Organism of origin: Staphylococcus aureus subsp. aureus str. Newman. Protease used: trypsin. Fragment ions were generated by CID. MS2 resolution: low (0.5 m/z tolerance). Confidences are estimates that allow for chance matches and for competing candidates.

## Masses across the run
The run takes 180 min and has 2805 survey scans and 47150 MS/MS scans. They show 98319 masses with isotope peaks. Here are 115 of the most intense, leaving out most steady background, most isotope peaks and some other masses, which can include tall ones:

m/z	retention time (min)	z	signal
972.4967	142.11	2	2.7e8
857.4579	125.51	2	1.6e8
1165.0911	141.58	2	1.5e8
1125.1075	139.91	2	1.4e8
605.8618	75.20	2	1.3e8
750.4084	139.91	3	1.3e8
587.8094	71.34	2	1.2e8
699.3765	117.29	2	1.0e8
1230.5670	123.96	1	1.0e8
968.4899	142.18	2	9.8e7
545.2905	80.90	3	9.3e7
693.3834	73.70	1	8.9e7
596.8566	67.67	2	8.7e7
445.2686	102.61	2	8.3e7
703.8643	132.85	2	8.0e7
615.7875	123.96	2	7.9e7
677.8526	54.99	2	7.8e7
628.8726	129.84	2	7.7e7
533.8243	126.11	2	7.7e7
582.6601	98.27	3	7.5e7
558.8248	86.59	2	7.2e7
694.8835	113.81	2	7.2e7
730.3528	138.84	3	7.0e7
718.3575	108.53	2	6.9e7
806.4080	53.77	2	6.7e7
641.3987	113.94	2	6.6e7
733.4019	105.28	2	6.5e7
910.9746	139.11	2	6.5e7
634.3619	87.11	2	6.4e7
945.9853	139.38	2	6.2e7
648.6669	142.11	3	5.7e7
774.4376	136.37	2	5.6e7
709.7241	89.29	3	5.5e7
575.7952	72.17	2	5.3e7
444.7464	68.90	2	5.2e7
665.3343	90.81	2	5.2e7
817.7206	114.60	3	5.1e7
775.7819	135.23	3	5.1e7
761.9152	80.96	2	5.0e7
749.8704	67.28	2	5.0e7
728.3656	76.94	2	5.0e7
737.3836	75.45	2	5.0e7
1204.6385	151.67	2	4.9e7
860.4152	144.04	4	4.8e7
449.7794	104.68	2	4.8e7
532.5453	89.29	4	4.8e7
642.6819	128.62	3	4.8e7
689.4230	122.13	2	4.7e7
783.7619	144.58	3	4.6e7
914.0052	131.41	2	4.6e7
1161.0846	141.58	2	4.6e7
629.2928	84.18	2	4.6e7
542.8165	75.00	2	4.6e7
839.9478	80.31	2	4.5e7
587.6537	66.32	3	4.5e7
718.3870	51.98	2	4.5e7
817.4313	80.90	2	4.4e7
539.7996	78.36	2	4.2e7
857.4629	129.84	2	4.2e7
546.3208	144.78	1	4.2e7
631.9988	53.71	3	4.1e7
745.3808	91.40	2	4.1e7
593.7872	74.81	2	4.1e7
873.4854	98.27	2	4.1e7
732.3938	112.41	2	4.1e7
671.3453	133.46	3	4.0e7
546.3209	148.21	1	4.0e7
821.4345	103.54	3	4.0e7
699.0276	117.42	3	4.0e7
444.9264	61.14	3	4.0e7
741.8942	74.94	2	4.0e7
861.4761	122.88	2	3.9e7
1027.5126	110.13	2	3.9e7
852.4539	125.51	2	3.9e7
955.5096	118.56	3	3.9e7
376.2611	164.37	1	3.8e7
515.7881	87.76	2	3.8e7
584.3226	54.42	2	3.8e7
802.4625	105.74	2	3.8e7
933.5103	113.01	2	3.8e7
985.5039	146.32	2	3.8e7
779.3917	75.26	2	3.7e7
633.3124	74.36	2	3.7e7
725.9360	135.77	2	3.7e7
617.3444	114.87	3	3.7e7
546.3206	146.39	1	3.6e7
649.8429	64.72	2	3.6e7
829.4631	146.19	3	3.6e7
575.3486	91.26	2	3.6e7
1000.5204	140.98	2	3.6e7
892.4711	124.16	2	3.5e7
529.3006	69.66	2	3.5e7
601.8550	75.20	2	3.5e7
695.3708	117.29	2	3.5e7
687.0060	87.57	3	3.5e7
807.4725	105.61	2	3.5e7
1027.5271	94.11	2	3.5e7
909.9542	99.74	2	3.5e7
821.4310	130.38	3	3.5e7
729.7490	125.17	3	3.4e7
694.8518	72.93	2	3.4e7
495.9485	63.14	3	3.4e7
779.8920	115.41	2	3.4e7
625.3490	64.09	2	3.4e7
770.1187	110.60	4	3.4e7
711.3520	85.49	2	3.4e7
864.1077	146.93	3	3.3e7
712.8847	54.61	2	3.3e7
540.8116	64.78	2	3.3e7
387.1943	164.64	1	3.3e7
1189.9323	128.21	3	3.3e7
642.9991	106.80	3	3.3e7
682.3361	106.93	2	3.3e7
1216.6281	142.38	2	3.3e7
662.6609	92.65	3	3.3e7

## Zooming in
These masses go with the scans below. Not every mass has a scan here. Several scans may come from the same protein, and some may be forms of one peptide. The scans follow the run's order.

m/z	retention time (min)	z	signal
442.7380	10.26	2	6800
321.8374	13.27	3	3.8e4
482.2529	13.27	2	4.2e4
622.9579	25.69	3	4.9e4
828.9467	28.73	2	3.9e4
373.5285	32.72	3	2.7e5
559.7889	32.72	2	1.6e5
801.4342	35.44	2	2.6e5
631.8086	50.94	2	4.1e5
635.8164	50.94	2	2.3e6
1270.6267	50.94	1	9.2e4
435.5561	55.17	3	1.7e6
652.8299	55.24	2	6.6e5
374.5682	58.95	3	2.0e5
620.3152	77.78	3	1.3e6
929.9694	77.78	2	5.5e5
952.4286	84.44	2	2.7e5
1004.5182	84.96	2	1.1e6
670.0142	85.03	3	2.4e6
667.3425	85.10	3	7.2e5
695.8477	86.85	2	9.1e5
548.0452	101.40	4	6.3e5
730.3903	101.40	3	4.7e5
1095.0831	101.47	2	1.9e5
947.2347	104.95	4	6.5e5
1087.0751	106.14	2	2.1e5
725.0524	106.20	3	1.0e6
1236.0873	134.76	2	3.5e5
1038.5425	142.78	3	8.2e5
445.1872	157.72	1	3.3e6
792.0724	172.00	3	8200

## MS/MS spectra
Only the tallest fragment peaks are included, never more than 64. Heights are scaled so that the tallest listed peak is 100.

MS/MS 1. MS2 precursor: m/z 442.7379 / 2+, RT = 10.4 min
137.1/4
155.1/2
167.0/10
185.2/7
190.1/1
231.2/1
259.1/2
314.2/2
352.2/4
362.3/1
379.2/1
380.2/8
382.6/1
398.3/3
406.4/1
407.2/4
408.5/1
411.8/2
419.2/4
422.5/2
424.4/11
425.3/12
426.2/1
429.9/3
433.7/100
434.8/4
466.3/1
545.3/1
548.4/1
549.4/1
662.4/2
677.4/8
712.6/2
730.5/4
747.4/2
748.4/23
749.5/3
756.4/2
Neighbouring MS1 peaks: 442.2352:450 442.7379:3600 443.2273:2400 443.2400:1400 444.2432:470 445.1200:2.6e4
Fragment matches:
y3 +TYK(+8)	419.2
y5 +EE	677.4
y6 +A	748.4
y1-H2O	137.1
b6-H2O	712.6
parent-H2O(2+)	433.7
y6 iso1	749.5
Assignment: K(+8)AEETYK(+8) (secure)
From: Uncharacterized protein (NWMN_0364, A0A0H3K685)

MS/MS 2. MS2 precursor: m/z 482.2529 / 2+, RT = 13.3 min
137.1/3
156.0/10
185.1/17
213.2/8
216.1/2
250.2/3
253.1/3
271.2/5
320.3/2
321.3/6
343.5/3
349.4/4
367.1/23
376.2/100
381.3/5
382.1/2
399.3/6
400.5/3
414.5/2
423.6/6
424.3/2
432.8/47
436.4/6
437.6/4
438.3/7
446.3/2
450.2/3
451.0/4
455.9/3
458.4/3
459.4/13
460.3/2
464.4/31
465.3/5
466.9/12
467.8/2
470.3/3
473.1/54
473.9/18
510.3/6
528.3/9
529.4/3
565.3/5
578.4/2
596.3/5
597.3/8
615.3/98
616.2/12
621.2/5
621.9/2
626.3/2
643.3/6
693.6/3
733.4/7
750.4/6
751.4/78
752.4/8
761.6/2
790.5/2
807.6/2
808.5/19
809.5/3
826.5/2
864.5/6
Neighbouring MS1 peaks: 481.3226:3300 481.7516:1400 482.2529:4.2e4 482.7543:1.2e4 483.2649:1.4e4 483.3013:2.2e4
Fragment matches:
y1 +H	156.0
y2 +D	271.2
y3 +Q	399.3
y4 +E	528.3
y5 +S	615.3
y6 +K(+8)	751.4
y6(2+)	376.2
y7 +L	864.5
y7(2+)	432.8
b2 +VL	213.2
b3 +K(+8)	349.4
b4 +S	436.4
b7 +EQD	808.5
y2-H2O	253.1
y4-H2O	510.3
y5-H2O	597.3
y6-H2O	733.4
y6-H2O(2+)	367.1
b7-H2O	790.5
a2	185.1
a3	321.3
parent-H2O(2+)	473.1
y4 iso1	529.4
y5 iso1	616.2
y6 iso1	752.4
b7 iso1	809.5
Assignment: VLK(+8)SEQDH (secure)
From: Uncharacterized protein (NWMN_0364, A0A0H3K685)

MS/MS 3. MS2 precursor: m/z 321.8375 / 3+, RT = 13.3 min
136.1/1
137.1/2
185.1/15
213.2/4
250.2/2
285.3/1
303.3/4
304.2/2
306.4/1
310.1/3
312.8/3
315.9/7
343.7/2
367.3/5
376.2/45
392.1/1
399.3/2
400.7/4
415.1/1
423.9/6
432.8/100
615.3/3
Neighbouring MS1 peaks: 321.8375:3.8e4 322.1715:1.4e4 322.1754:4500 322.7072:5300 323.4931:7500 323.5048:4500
The same neutral mass as scan 2, at another charge and at about the same time. The peaks in common include that scan's b2, y5, y6(2+) and y7(2+).
Fragment matches:
y5	615.3
y6(2+) +K(+8)	376.2
y7(2+) +L	432.8
b2 +VL	213.2
y6-H2O(2+)	367.3
y7-H2O(2+)	423.9
a2	185.1
Assignment: VLK(+8)SEQDH (secure)
From: Uncharacterized protein (NWMN_0364, A0A0H3K685)

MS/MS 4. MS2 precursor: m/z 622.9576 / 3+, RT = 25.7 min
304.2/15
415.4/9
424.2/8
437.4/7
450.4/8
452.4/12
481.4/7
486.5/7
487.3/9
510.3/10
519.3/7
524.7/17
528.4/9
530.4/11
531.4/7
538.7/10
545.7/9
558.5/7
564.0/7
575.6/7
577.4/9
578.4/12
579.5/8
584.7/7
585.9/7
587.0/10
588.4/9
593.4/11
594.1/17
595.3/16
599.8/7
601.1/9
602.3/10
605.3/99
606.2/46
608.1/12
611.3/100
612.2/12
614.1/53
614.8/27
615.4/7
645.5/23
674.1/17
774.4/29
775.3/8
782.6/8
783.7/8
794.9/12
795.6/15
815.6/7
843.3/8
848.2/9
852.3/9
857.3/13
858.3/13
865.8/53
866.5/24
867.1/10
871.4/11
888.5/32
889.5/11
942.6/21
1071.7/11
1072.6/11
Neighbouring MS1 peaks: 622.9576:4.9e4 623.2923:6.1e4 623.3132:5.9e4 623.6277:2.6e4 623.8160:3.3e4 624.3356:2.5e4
Fragment matches:
y5	645.5
y6 +E	774.4
y7 +N	888.5
y8(2+) +M	510.3
y13(2+)	815.6
y14(2+) +T	865.8
b13(2+)	783.7
b5-NH3	615.4
b8-H2O(2+)	481.4
y6 iso1	775.3
y7 iso1	889.5
Assignment: K(+8)TEK(+8)EDTMNENDNFK(+8) (secure)
From: Uncharacterized protein (NWMN_0364, A0A0H3K685)

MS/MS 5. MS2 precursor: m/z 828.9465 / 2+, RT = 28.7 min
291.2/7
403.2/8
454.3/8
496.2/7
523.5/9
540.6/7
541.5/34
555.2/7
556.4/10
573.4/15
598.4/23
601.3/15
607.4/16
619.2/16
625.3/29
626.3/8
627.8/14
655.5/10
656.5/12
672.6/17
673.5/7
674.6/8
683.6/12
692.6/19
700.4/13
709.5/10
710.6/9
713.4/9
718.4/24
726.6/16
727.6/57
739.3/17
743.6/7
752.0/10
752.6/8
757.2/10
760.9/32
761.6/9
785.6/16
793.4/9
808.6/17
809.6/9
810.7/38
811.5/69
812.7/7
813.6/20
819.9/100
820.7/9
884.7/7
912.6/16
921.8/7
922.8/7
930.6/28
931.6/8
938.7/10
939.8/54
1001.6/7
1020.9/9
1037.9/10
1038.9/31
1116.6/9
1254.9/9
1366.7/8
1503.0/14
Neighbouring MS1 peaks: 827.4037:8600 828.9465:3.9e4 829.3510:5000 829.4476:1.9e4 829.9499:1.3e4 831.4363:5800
Fragment matches:
y2 +K(+8)K(+8)	291.2
y4 +K(+8)N	541.5
y5 +D	656.5
y6 +A	727.6
y8 +LV	939.8
y9 +V	1038.9
y11 +SE	1254.9
y12(2+) +E	692.6
y13(2+) +E	757.2
y14(2+) +G	785.6
b4	403.2
b7 +SEV	718.4
b9 +LV	930.6
b10 +A	1001.6
b11 +D	1116.6
b13 +K(+8)N	1366.7
b14 +K(+8)	1503.0
b14(2+)	752.0
y4-H2O	523.5
y6-H2O	709.5
y7-H2O	808.6
y8-H2O	921.8
b6-H2O	601.3
b7-H2O	700.4
b9-H2O	912.6
b6 or y11-H2O(2+)	619.2
parent-H2O(2+)	819.9
b9 iso1	931.6
Assignment: SGEESEVLVADK(+8)NK(+8)K(+8) (secure)
From: Uncharacterized protein (NWMN_0364, A0A0H3K685)

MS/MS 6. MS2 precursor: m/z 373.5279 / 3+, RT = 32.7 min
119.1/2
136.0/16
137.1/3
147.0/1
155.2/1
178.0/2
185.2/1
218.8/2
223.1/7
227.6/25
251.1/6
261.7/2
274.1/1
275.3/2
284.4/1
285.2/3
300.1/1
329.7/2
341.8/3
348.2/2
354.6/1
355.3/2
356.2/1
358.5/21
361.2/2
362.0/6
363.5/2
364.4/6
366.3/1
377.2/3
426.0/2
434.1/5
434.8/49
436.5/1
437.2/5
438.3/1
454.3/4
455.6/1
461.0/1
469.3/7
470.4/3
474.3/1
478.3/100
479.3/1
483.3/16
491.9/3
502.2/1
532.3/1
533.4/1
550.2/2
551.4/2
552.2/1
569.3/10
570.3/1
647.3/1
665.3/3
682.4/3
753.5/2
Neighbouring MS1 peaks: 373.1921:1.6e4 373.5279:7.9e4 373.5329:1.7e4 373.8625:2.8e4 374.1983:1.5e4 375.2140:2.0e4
Fragment matches:
y3 +YK(+8)K(+8)	454.3
y3(2+)	227.6
y4 +D	569.3
y4(2+)	285.2
y5 +I	682.4
y5(2+)	341.8
y6(2+) +A	377.2
y7(2+) +D	434.8
y8(2+) +S	478.3
b2 +YS	251.1
b4 +DA	437.2
b6 +ID	665.3
y4-H2O	551.4
y8-H2O(2+)	469.3
b3-H2O	348.2
a2	223.1
Y immonium	136.0
b4 iso1	438.3
y4 iso1	570.3
Assignment: YSDAIDYK(+8)K(+8) (secure)
From: Uncharacterized protein (NWMN_0364, A0A0H3K685)

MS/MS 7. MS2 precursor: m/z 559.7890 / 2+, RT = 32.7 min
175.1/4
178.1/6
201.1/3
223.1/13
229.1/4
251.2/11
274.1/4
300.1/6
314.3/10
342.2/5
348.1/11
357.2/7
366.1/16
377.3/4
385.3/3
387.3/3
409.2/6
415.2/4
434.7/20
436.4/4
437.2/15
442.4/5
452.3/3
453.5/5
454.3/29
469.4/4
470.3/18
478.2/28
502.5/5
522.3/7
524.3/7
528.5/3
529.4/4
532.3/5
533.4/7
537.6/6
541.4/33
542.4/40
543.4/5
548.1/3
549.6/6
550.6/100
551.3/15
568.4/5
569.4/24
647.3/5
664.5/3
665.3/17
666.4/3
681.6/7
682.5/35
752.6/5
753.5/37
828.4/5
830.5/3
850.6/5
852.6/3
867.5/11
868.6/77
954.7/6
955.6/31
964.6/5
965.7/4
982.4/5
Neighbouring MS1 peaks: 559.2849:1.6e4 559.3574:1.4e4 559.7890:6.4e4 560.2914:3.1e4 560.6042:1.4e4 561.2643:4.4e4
The same neutral mass as scan 6, in a different charge state and at about the same time. Recurring here: scan 6's b4, b6, y3, y4, y5, y6(2+), y7(2+) and y8(2+).
Fragment matches:
y3 +YK(+8)K(+8)	454.3
y4 +D	569.4
y5 +I	682.5
y6 +A	753.5
y6(2+)	377.3
y7 +D	868.6
y7(2+)	434.7
y8 +S	955.6
y8(2+)	478.2
b2 +YS	251.2
b3 +D	366.1
b4 +A	437.2
b6 +ID	665.3
b7 +Y	828.4
b8 +K(+8)	964.6
y3-H2O	436.4
y5-H2O	664.5
y7-H2O	850.6
b3-H2O	348.1
b5-H2O	532.3
b6-H2O	647.3
a2	223.1
a4	409.2
a5	522.3
parent-H2O(2+)	550.6
b6 iso1	666.4
Assignment: YSDAIDYK(+8)K(+8) (secure)
From: Uncharacterized protein (NWMN_0364, A0A0H3K685)

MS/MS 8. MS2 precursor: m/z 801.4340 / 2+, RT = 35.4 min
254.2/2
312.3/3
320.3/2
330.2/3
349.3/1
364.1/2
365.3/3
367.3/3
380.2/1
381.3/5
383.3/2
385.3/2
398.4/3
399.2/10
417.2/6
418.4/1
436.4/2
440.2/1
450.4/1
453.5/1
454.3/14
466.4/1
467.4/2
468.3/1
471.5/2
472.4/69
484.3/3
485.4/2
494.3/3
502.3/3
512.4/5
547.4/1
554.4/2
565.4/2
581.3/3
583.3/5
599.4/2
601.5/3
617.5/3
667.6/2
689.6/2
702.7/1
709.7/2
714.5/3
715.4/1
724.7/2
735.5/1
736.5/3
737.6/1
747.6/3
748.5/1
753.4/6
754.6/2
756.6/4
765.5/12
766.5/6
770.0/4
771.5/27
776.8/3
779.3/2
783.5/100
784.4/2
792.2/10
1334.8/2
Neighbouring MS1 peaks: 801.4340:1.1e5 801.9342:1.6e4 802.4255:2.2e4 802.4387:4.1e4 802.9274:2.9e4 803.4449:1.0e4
Fragment matches:
y3 +DIK(+8)	383.3
y8(2+)	484.3
b7	771.5
y3-H2O	365.3
b6-H2O	617.5
b7-H2O	753.4
parent-H2O(2+)	792.2
b7-H2O iso1	754.6
Assignment: AIK(+8)EGQK(+8)EFDGDIK(+8) (secure)
From: Uncharacterized protein (NWMN_0364, A0A0H3K685)

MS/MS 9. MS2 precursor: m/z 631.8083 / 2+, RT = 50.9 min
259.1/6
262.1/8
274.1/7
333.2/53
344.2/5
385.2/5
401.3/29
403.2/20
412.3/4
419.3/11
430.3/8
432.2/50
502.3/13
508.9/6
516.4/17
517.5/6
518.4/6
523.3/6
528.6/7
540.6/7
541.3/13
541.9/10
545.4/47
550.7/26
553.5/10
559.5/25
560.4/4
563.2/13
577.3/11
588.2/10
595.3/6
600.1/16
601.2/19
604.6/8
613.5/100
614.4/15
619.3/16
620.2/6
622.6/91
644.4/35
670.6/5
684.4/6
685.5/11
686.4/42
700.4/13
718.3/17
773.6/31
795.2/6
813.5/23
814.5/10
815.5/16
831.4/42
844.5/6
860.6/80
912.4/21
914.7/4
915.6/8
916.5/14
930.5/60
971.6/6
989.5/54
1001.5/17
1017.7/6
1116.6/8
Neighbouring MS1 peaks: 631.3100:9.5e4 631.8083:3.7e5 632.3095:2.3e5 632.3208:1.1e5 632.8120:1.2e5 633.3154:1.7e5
Relative to scan 5, this peptide measures about 394.28 Da lighter. Shared peaks include scan 5's b4, b7, b9, b10 and b11. Moved by the same mass: scan 5's y5 to 262.1 (y2 here), y6 to 333.2 (y3 here), y8 to 545.4 (y5 here), y9 to 644.4 (y6 here), y11 to 860.6 (y8 here).
Fragment matches:
y2 +DK	262.1
y3 +A	333.2
y4 +V	432.2
y5 +L	545.4
y6 +V	644.4
y7 +E	773.6
y8 +S	860.6
y9 +E	989.5
y11(2+) +GE	588.2
b3 +SGE	274.1
b4 +E	403.2
b6 +SE	619.3
b7 +V	718.3
b8 +L	831.4
b9 +V	930.5
b10 +A	1001.5
b11 +D	1116.6
y9-H2O	971.6
b4-H2O	385.2
b6-H2O	601.2
b8-H2O	813.5
b9-H2O	912.4
parent-H2O(2+)	622.6
b6 iso1	620.2
b8-H2O iso1	814.5
Assignment: SGEESEVLVADK (secure)
From: Uncharacterized protein (NWMN_0364, A0A0H3K685)

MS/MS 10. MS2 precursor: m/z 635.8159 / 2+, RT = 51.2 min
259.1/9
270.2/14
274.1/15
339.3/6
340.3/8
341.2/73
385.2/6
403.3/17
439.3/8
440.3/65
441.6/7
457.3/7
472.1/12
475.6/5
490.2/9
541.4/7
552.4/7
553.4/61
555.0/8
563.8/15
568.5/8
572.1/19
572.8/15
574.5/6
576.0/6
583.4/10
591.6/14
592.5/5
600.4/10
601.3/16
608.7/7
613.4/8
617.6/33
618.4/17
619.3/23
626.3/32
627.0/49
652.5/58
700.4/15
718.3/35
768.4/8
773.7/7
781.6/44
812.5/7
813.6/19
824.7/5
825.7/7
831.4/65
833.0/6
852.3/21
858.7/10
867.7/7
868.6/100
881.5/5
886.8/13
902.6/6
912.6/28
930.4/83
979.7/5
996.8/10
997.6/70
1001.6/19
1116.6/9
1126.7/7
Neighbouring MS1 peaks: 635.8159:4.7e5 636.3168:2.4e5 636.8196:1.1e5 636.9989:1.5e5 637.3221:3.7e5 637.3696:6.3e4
Against scan 9, the neutral mass is about 8.02 Da heavier. Recurring here: that scan's b3, b4, b6, b7, b8, b9, b10 and b11. Moved by the same mass: scan 9's y2 to 270.2, y3 to 341.2, y4 to 440.3, y5 to 553.4, y6 to 652.5.
Fragment matches:
y2 +DK(+8)	270.2
y3 +A	341.2
y4 +V	440.3
y5 +L	553.4
y6 +V	652.5
y7 +E	781.6
y8 +S	868.6
y9 +E	997.6
y10 +E	1126.7
y10(2+)	563.8
b3 +SGE	274.1
b4 +E	403.3
b5 +S	490.2
b6 +E	619.3
b7 +V	718.3
b8 +L	831.4
b9 +V	930.4
b10 +A	1001.6
b11 +D	1116.6
y9-H2O	979.7
y11-H2O(2+)	583.4
b4-H2O	385.2
b6-H2O	601.3
b7-H2O	700.4
b9-H2O	912.6
a9	902.6
parent-H2O(2+)	627.0
Assignment: SGEESEVLVADK(+8) (secure)
From: Uncharacterized protein (NWMN_0364, A0A0H3K685)

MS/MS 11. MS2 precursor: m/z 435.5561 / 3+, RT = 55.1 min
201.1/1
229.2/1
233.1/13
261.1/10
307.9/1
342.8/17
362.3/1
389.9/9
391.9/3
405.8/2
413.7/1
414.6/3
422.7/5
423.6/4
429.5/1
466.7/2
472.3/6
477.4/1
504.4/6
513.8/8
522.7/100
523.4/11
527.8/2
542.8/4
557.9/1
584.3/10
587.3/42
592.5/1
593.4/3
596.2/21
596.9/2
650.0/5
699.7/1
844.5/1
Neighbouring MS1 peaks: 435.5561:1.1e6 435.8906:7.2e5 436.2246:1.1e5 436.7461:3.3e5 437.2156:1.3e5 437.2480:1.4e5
Fragment matches:
y6(2+)	422.7
y7(2+) +V	472.3
y8(2+) +T	522.7
b2 +LF	261.1
y8-H2O(2+)	513.8
y9-H2O(2+)	587.3
a2	233.1
y9(2+) or y4-H2O	596.2
Assignment: LFTVTEHYER(+10) (secure)
From: D-alanine aminotransferase (dat, P63511)

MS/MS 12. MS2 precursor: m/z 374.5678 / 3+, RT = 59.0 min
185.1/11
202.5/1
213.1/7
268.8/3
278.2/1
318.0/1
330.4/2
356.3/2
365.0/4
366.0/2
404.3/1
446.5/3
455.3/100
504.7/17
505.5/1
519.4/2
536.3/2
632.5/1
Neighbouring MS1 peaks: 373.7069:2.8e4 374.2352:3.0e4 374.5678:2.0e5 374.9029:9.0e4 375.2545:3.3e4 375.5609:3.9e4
Fragment matches:
y4	519.4
y7(2+) +YNI	455.3
y8(2+) +V	504.7
b2 +LV	213.1
y7-H2O(2+)	446.5
a2	185.1
Assignment: LVYNIDLK(+8)K(+8) (secure)
From: Uncharacterized protein (NWMN_0364, A0A0H3K685)

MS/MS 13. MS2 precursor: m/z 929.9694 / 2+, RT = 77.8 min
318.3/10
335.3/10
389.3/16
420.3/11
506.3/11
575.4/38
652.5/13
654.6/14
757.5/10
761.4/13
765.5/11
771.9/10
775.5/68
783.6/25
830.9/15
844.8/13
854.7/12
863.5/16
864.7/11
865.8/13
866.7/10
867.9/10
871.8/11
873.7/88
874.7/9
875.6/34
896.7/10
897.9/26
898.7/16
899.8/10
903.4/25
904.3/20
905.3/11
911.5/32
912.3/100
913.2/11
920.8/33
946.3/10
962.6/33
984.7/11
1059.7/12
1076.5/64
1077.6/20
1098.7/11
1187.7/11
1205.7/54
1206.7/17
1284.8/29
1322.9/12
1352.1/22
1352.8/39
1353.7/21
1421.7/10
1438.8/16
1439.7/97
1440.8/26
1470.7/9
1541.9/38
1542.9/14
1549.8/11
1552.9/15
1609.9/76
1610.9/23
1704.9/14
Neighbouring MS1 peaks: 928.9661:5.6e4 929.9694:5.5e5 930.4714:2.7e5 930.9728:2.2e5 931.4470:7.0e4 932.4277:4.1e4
Fragment matches:
y2 +YK(+8)	318.3
y3 +A	389.3
y4 +W	575.4
y6 +GE	761.4
y7 +N	875.6
y8 +S	962.6
y9 +N	1076.5
y10 +E	1205.7
y11 +F	1352.8
y12 +S	1439.7
y13 +I	1552.9
y14 +G	1609.9
y15(2+) +K(+8)	873.7
b4	420.3
b6 +SF	654.6
b7 +E	783.6
b9 +NS	984.7
b10 +N	1098.7
b12 +GE	1284.8
b13 +W	1470.7
b14 +A	1541.9
b15 +Y	1704.9
y10-H2O	1187.7
y12-H2O	1421.7
b7-H2O	765.5
parent-H2O(2+)	920.8
y9 iso1	1077.6
y10 iso1	1206.7
y11 iso1	1353.7
y12 iso1	1440.8
b14 iso1	1542.9
y14 iso1	1610.9
Assignment: LK(+8)GISFENSNGEWAYK(+8) (secure)
From: Uncharacterized protein (NWMN_0364, A0A0H3K685)

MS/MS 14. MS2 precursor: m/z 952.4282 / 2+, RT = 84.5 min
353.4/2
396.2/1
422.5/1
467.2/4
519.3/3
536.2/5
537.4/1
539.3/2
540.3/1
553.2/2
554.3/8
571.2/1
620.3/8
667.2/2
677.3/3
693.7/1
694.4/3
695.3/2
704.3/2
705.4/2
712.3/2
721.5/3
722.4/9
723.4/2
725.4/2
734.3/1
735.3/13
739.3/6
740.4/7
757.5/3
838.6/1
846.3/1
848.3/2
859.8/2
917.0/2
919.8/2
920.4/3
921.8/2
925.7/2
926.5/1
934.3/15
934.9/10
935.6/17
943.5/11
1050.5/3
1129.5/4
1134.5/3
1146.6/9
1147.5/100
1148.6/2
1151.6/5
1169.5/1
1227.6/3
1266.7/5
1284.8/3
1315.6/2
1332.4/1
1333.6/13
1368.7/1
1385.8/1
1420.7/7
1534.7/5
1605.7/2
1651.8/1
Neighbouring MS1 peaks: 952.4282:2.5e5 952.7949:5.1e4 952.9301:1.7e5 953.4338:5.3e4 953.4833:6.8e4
Fragment matches:
y4	519.3
y5 +T	620.3
y6 +D	735.3
y7 +I	848.3
y8 +S	935.6
y9 +D	1050.5
y10 +P	1147.5
y11 +W	1333.6
y12 +S	1420.7
y13 +N	1534.7
y14 +A	1605.7
b7	757.5
b12	1284.8
y10-H2O	1129.5
b5-NH3	467.2
b6-NH3	554.3
b7-H2O	739.3
b7-NH3	740.4
b11-H2O	1151.6
b12-H2O	1266.7
parent-H2O(2+)	943.5
y10 iso1	1148.6
Assignment: QGIANSWPDSIDTSC(cam)SR(+10) (secure)
From: Uncharacterized epimerase/dehydratase SAV0553 (SAV0553, Q99W56)

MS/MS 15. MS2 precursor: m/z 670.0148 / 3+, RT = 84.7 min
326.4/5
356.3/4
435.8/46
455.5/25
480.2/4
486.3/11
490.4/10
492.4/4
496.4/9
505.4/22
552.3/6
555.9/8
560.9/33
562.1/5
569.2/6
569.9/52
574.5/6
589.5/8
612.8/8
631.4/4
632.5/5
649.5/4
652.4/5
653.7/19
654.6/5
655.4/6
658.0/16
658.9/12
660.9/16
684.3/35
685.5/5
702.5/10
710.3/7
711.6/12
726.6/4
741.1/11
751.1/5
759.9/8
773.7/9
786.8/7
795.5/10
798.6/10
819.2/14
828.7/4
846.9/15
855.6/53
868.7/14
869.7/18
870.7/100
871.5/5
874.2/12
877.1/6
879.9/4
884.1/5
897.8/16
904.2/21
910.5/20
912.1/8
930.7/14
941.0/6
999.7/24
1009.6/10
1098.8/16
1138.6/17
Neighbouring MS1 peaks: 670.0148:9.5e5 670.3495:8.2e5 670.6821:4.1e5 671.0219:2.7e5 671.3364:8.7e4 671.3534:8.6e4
Fragment matches:
y4	490.4
y5 +V	589.5
y6 +I	702.5
y7 +A	773.7
y8 +P	870.7
y8(2+)	435.8
y9 +E	999.7
y10 +V	1098.8
b4	486.3
b6 +PT	684.3
b8 +PE	910.5
b9 +V	1009.6
b9(2+)	505.4
b10 +E	1138.6
b10(2+)	569.9
b13(2+) +PAI	710.3
b14(2+) +V	759.9
b15(2+) +A	795.5
b16(2+) +Y	877.1
b9-H2O(2+)	496.4
b10-H2O(2+)	560.9
y8 iso1	871.5
Assignment: NHSFPTPEVEPAIVAYTK(+8) (secure)
From: D-alanine aminotransferase (dat, P63511)

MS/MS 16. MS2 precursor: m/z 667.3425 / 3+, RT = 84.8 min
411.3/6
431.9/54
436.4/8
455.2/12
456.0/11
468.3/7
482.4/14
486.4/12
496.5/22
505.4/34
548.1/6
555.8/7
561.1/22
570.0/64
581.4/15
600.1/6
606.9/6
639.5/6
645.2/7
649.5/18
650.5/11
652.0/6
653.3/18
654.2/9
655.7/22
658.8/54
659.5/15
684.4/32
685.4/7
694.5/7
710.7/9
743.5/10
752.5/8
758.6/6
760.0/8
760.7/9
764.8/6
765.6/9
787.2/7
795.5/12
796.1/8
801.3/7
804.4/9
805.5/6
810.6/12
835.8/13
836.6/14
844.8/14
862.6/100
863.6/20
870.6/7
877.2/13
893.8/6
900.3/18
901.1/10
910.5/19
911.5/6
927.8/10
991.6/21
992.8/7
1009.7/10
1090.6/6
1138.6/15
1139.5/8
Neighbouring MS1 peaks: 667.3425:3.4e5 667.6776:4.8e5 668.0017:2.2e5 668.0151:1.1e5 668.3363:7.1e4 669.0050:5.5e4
Compared with scan 15, this peptide measures about 8.02 Da lighter. Recurring here: that scan's b9, b9(2+), b10, b10(2+), b13(2+), b14(2+), b15(2+) and b16(2+). Shifted by that mass: scan 15's y4 to 482.4, y5 to 581.4, y6 to 694.5, y7 to 765.6, y8 to 862.6.
Fragment matches:
y3 +YTK	411.3
y4 +A	482.4
y5 +V	581.4
y6 +I	694.5
y7 +A	765.6
y8 +P	862.6
y8(2+)	431.9
y9 +E	991.6
y10 +V	1090.6
y12(2+) +PE	658.8
b4	486.4
b6 +PT	684.4
b8 +PE	910.5
b8(2+)	456.0
b9 +V	1009.7
b9(2+)	505.4
b10 +E	1138.6
b10(2+)	570.0
b13(2+) +PAI	710.7
b14(2+) +V	760.0
b15(2+) +A	795.5
b16(2+) +Y	877.2
b17(2+) +T	927.8
b4-H2O	468.3
b10-H2O(2+)	561.1
y9(2+) or b9-H2O(2+)	496.5
b6 iso1	685.4
y8 iso1	863.6
b8 iso1	911.5
y9 iso1	992.8
b10 iso1	1139.5
Assignment: NHSFPTPEVEPAIVAYTK (secure)
From: D-alanine aminotransferase (dat, P63511)

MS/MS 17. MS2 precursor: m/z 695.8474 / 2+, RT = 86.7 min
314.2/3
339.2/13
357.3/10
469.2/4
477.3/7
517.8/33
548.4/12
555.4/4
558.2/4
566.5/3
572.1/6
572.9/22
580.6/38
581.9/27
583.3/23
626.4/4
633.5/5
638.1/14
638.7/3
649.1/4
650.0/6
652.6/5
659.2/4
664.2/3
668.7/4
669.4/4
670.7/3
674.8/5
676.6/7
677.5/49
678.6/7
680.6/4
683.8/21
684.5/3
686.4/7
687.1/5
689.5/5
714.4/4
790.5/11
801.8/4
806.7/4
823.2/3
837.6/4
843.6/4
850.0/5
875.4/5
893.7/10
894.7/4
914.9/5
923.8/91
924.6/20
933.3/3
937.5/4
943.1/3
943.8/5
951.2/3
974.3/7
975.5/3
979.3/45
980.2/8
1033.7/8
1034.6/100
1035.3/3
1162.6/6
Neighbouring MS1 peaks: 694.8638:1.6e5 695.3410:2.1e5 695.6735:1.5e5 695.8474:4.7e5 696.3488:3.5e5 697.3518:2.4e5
Fragment matches:
y2 +ER(+10)	314.2
y3 +Y	477.3
y4 +A	548.4
y5 +E	677.5
y6 +I	790.5
y7 +F	937.5
y8 +P	1034.6
y8(2+)	517.8
y9 +Q	1162.6
y9(2+)	581.9
b3 +EVQ	357.3
b6 +PFI	714.4
b7 +E	843.6
y9-H2O(2+)	572.9
b5-H2O	583.3
b3-H2O or y5(2+)	339.2
y5 iso1	678.6
Assignment: EVQPFIEAYER(+10) (secure)
From: Membrane protein insertase YidC (yidC, A6QIT4)

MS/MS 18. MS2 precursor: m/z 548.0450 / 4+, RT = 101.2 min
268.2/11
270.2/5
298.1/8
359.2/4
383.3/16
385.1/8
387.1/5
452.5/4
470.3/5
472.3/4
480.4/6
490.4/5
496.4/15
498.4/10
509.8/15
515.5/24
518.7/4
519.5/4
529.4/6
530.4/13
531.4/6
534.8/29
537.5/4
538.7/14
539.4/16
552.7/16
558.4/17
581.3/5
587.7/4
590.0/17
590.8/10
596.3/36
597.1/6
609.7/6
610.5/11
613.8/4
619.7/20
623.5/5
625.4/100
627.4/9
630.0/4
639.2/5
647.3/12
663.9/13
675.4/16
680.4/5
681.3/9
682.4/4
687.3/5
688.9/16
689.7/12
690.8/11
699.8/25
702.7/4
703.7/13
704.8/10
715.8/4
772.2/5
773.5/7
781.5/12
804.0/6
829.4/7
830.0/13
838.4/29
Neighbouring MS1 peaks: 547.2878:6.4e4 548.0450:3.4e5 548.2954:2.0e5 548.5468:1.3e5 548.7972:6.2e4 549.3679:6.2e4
Fragment matches:
y2 +LK(+8)	268.2
y3 +D	383.3
y4 +I	496.4
y5 +N	610.5
y6 +Y	773.5
y10(2+)	590.0
y15(3+)	596.3
y16(3+) +S	625.4
b6	781.5
b9(2+) +DDG	534.8
b2-H2O	298.1
b4-H2O	498.4
b5-H2O	627.4
Assignment: EWSLEK(+8)DDGK(+8)LVYNIDLK(+8) (secure)
From: Uncharacterized protein (NWMN_0364, A0A0H3K685)

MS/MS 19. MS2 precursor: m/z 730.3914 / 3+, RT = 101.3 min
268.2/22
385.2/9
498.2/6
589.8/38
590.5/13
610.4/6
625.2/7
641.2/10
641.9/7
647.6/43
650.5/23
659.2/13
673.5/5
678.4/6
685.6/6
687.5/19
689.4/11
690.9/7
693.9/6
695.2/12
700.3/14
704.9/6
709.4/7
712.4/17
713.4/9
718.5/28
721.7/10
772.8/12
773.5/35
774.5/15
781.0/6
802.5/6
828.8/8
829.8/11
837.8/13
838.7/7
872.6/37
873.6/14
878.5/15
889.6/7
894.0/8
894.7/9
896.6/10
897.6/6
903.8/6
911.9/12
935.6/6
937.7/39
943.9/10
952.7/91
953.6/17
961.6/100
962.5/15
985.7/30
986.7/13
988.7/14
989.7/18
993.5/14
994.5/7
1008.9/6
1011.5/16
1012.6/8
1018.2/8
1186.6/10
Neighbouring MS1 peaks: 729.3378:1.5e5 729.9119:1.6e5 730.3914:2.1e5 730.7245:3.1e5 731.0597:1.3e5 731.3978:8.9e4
Same neutral mass as scan 18, at another charge and at about the same time. The peaks in common include that scan's y2, y5, y6 and y10(2+).
Fragment matches:
y2 +LK(+8)	268.2
y5 +NID	610.4
y6 +Y	773.5
y7 +V	872.6
y8 +L	985.7
y10(2+) +GK(+8)	589.8
y11(2+) +D	647.6
y12(2+) +D	704.9
y14(2+) +EK(+8)	837.8
y15(2+) +L	894.0
y16(2+) +S	937.7
y17(3+) +W	687.5
b7	896.6
b8 +D	1011.5
b16(2+)	961.6
b17(2+) +L	1018.2
y14-H2O(2+)	828.8
b3-H2O	385.2
b7-H2O	878.5
b8-H2O	993.5
b10-H2O	1186.6
b11-H2O(2+)	650.5
b16-H2O(2+)	952.7
y6 iso1	774.5
y7 iso1	873.6
b7 iso1	897.6
y8 iso1	986.7
b8 iso1	1012.6
Assignment: EWSLEK(+8)DDGK(+8)LVYNIDLK(+8) (secure)
From: Uncharacterized protein (NWMN_0364, A0A0H3K685)

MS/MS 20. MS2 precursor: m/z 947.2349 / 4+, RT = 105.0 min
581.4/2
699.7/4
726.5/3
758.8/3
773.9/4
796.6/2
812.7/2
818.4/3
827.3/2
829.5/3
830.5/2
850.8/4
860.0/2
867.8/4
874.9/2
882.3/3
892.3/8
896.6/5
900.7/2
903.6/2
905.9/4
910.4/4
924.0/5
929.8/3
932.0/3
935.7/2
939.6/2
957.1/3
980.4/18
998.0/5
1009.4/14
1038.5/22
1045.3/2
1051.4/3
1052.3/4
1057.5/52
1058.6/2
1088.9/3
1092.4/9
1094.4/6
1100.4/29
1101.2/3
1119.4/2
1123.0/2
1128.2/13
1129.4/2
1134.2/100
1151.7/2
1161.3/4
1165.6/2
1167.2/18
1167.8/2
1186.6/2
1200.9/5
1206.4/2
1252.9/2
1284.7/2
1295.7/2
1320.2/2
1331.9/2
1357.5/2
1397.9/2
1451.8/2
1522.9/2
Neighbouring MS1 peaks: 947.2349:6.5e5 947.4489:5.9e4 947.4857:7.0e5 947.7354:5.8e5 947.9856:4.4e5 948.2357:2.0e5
Fragment matches:
y7	796.6
y12	1397.9
y19(2+)	1092.4
y26(3+)	980.4
y27(3+) +S	1009.4
y28(3+) +S	1038.5
y29(3+) +G	1057.5
y30(3+) +E	1100.4
y31(3+) +T	1134.2
y32(3+) +V	1167.2
b17(2+)	860.0
y31-H2O(3+)	1128.2
Assignment: GETVTEGSSSNAYAIK(+8)DGVIYTHPINNYILNGITR(+10) (secure)
From: D-alanine aminotransferase (dat, P63511)

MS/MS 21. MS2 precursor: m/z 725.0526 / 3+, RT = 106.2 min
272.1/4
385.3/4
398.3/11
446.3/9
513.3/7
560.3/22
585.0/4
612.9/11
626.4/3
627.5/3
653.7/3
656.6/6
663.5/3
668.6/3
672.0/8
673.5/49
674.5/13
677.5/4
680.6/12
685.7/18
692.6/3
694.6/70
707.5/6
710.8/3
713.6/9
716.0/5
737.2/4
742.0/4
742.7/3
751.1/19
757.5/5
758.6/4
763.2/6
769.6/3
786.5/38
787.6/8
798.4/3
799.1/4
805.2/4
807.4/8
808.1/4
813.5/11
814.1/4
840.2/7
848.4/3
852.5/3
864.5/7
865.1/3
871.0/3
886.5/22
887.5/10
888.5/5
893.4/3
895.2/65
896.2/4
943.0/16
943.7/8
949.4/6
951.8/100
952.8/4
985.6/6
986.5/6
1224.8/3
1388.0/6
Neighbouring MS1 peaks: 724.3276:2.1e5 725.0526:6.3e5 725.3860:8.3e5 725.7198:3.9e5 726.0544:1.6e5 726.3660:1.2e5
Fragment matches:
y4	446.3
y5 +N	560.3
y6 +L	673.5
y7 +I	786.5
y13(2+)	763.2
y14(2+) +T	813.5
y15(2+) +Y	895.2
y16(2+) +I	951.8
b3 +DGV	272.1
b4 +I	385.3
b11(2+)	612.9
b13(2+) +YI	751.1
b14(2+) +L	807.4
b15(2+) +N	864.5
y12(2+) or b12(2+)	694.6
y6 iso1	674.5
y7 iso1	787.6
Assignment: DGVIYTHPINNYILNGITR (secure)
From: D-alanine aminotransferase (dat, P63511)

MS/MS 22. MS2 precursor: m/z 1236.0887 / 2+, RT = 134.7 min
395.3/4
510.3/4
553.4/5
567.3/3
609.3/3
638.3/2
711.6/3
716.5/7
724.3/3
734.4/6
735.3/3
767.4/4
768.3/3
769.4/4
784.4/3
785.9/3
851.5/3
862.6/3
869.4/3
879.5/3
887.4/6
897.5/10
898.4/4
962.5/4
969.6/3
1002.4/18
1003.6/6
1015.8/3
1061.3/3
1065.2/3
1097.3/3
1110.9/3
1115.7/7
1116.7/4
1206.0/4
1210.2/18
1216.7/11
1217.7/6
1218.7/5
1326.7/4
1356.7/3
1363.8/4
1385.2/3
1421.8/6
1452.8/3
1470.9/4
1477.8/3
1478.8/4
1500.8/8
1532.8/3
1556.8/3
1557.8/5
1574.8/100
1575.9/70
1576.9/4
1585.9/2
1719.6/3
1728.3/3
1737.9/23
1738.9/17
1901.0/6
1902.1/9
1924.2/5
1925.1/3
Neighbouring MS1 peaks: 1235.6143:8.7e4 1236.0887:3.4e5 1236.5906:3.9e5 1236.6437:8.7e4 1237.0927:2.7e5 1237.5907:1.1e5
Fragment matches:
y3 +PIR(+10)	395.3
y4 +D	510.3
y5 +V	609.3
y6 +D	724.3
y7 +Y	887.4
y8 +D	1002.4
y9 +L	1115.7
y10 +T	1216.7
y11 +F	1363.8
y12 +N	1477.8
y13 +P	1574.8
y14 +Y	1737.9
y15 +Y	1901.0
b6	734.4
b7 +Y	897.5
b11	1356.7
y13-NH3	1557.8
b5-H2O	553.4
b6-H2O	716.5
b7-H2O	879.5
b12-NH3	1452.8
b6 iso1	735.3
b7 iso1	898.4
y8 iso1	1003.6
y9 iso1	1116.7
y10 iso1	1217.7
y13 iso1	1575.9
y14 iso1	1738.9
Assignment: EAIQEYYPNFTLDYDVDPIR(+10) (secure)
From: Uncharacterized epimerase/dehydratase SAV0553 (SAV0553, Q99W56)

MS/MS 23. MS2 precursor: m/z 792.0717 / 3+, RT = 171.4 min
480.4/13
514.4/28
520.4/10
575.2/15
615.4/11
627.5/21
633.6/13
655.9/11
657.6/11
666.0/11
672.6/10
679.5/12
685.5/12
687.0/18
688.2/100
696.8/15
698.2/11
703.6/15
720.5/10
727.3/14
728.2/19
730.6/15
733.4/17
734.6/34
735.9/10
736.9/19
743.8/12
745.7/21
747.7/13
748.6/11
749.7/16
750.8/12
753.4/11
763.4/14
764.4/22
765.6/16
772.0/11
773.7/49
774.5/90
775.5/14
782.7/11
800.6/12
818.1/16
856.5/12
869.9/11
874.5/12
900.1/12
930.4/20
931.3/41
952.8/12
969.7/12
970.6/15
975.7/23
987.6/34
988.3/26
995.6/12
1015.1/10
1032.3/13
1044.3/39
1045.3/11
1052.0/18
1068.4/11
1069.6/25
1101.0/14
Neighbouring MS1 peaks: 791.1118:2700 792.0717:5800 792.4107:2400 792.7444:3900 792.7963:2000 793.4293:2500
Fragment matches:
y5	627.5
b7	685.5
b14(2+)	753.4
b15(2+) +E	818.1
b16(2+) +L	874.5
b17(2+) +I	931.3
b18(2+) +E	995.6
y4 or b10(2+)	514.4
b19(2+) or y18(2+)	1052.0
Assignment: SANEIGLDLNYSVEELIELSR(+10) (favoured)
From: D-alanine aminotransferase (dat, P63511), if the peptide is right

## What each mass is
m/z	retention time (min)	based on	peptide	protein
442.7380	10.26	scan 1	K(+8)AEETYK(+8)	Uncharacterized protein (A0A0H3K685)
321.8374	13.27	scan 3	VLK(+8)SEQDH	Uncharacterized protein (A0A0H3K685)
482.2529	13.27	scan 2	VLK(+8)SEQDH	Uncharacterized protein (A0A0H3K685)
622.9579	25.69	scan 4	K(+8)TEK(+8)EDTMNENDNFK(+8)	Uncharacterized protein (A0A0H3K685)
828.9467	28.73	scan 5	SGEESEVLVADK(+8)NK(+8)K(+8)	Uncharacterized protein (A0A0H3K685)
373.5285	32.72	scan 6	YSDAIDYK(+8)K(+8)	Uncharacterized protein (A0A0H3K685)
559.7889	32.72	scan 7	YSDAIDYK(+8)K(+8)	Uncharacterized protein (A0A0H3K685)
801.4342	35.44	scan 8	AIK(+8)EGQK(+8)EFDGDIK(+8)	Uncharacterized protein (A0A0H3K685)
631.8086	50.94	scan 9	SGEESEVLVADK	Uncharacterized protein (A0A0H3K685)
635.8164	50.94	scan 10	SGEESEVLVADK(+8)	Uncharacterized protein (A0A0H3K685)
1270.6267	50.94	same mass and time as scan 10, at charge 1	SGEESEVLVADK(+8)	Uncharacterized protein (A0A0H3K685)
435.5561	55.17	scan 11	LFTVTEHYER(+10)	dat
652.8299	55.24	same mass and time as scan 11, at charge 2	LFTVTEHYER(+10)	dat
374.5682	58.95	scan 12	LVYNIDLK(+8)K(+8)	Uncharacterized protein (A0A0H3K685)
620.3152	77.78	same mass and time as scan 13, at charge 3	LK(+8)GISFENSNGEWAYK(+8)	Uncharacterized protein (A0A0H3K685)
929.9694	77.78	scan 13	LK(+8)GISFENSNGEWAYK(+8)	Uncharacterized protein (A0A0H3K685)
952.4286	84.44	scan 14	QGIANSWPDSIDTSC(cam)SR(+10)	SAV0553
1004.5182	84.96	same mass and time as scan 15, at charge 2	NHSFPTPEVEPAIVAYTK(+8)	dat
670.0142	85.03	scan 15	NHSFPTPEVEPAIVAYTK(+8)	dat
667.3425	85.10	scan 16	NHSFPTPEVEPAIVAYTK	dat
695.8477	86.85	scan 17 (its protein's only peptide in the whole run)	EVQPFIEAYER(+10)	yidC (rests on one peptide)
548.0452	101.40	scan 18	EWSLEK(+8)DDGK(+8)LVYNIDLK(+8)	Uncharacterized protein (A0A0H3K685)
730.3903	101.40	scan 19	EWSLEK(+8)DDGK(+8)LVYNIDLK(+8)	Uncharacterized protein (A0A0H3K685)
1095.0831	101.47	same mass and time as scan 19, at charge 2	EWSLEK(+8)DDGK(+8)LVYNIDLK(+8)	Uncharacterized protein (A0A0H3K685)
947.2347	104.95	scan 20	GETVTEGSSSNAYAIK(+8)DGVIYTHPINNYILNGITR(+10)	dat
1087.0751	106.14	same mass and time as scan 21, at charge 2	DGVIYTHPINNYILNGITR	dat
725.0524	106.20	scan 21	DGVIYTHPINNYILNGITR	dat
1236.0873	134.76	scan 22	EAIQEYYPNFTLDYDVDPIR(+10)	SAV0553
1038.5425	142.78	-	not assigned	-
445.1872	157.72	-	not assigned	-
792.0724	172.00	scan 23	SANEIGLDLNYSVEELIELSR(+10) (uncertain)	dat, if the peptide is right

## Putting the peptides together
- Scans 1, 2, 3, 4, 5, 6, 7, 8, 9, 10, 12, 13, 18 and 19: 10 peptides of Uncharacterized protein (NWMN_0364, A0A0H3K685). These scans cover residues 61-67, 71-86, 92-106, 111-167 and 183-190 of its 190 residues.
- Scans 11, 15, 16, 20 and 21: 4 peptides of D-alanine aminotransferase (dat, P63511). These scans cover residues 42-51, 100-117 and 173-207 of its 282 residues. Scan 23 may belong here too.
- Scans 14 and 22: 2 peptides of Uncharacterized epimerase/dehydratase SAV0553 (SAV0553, Q99W56). These scans cover residues 253-289 of its 321 residues.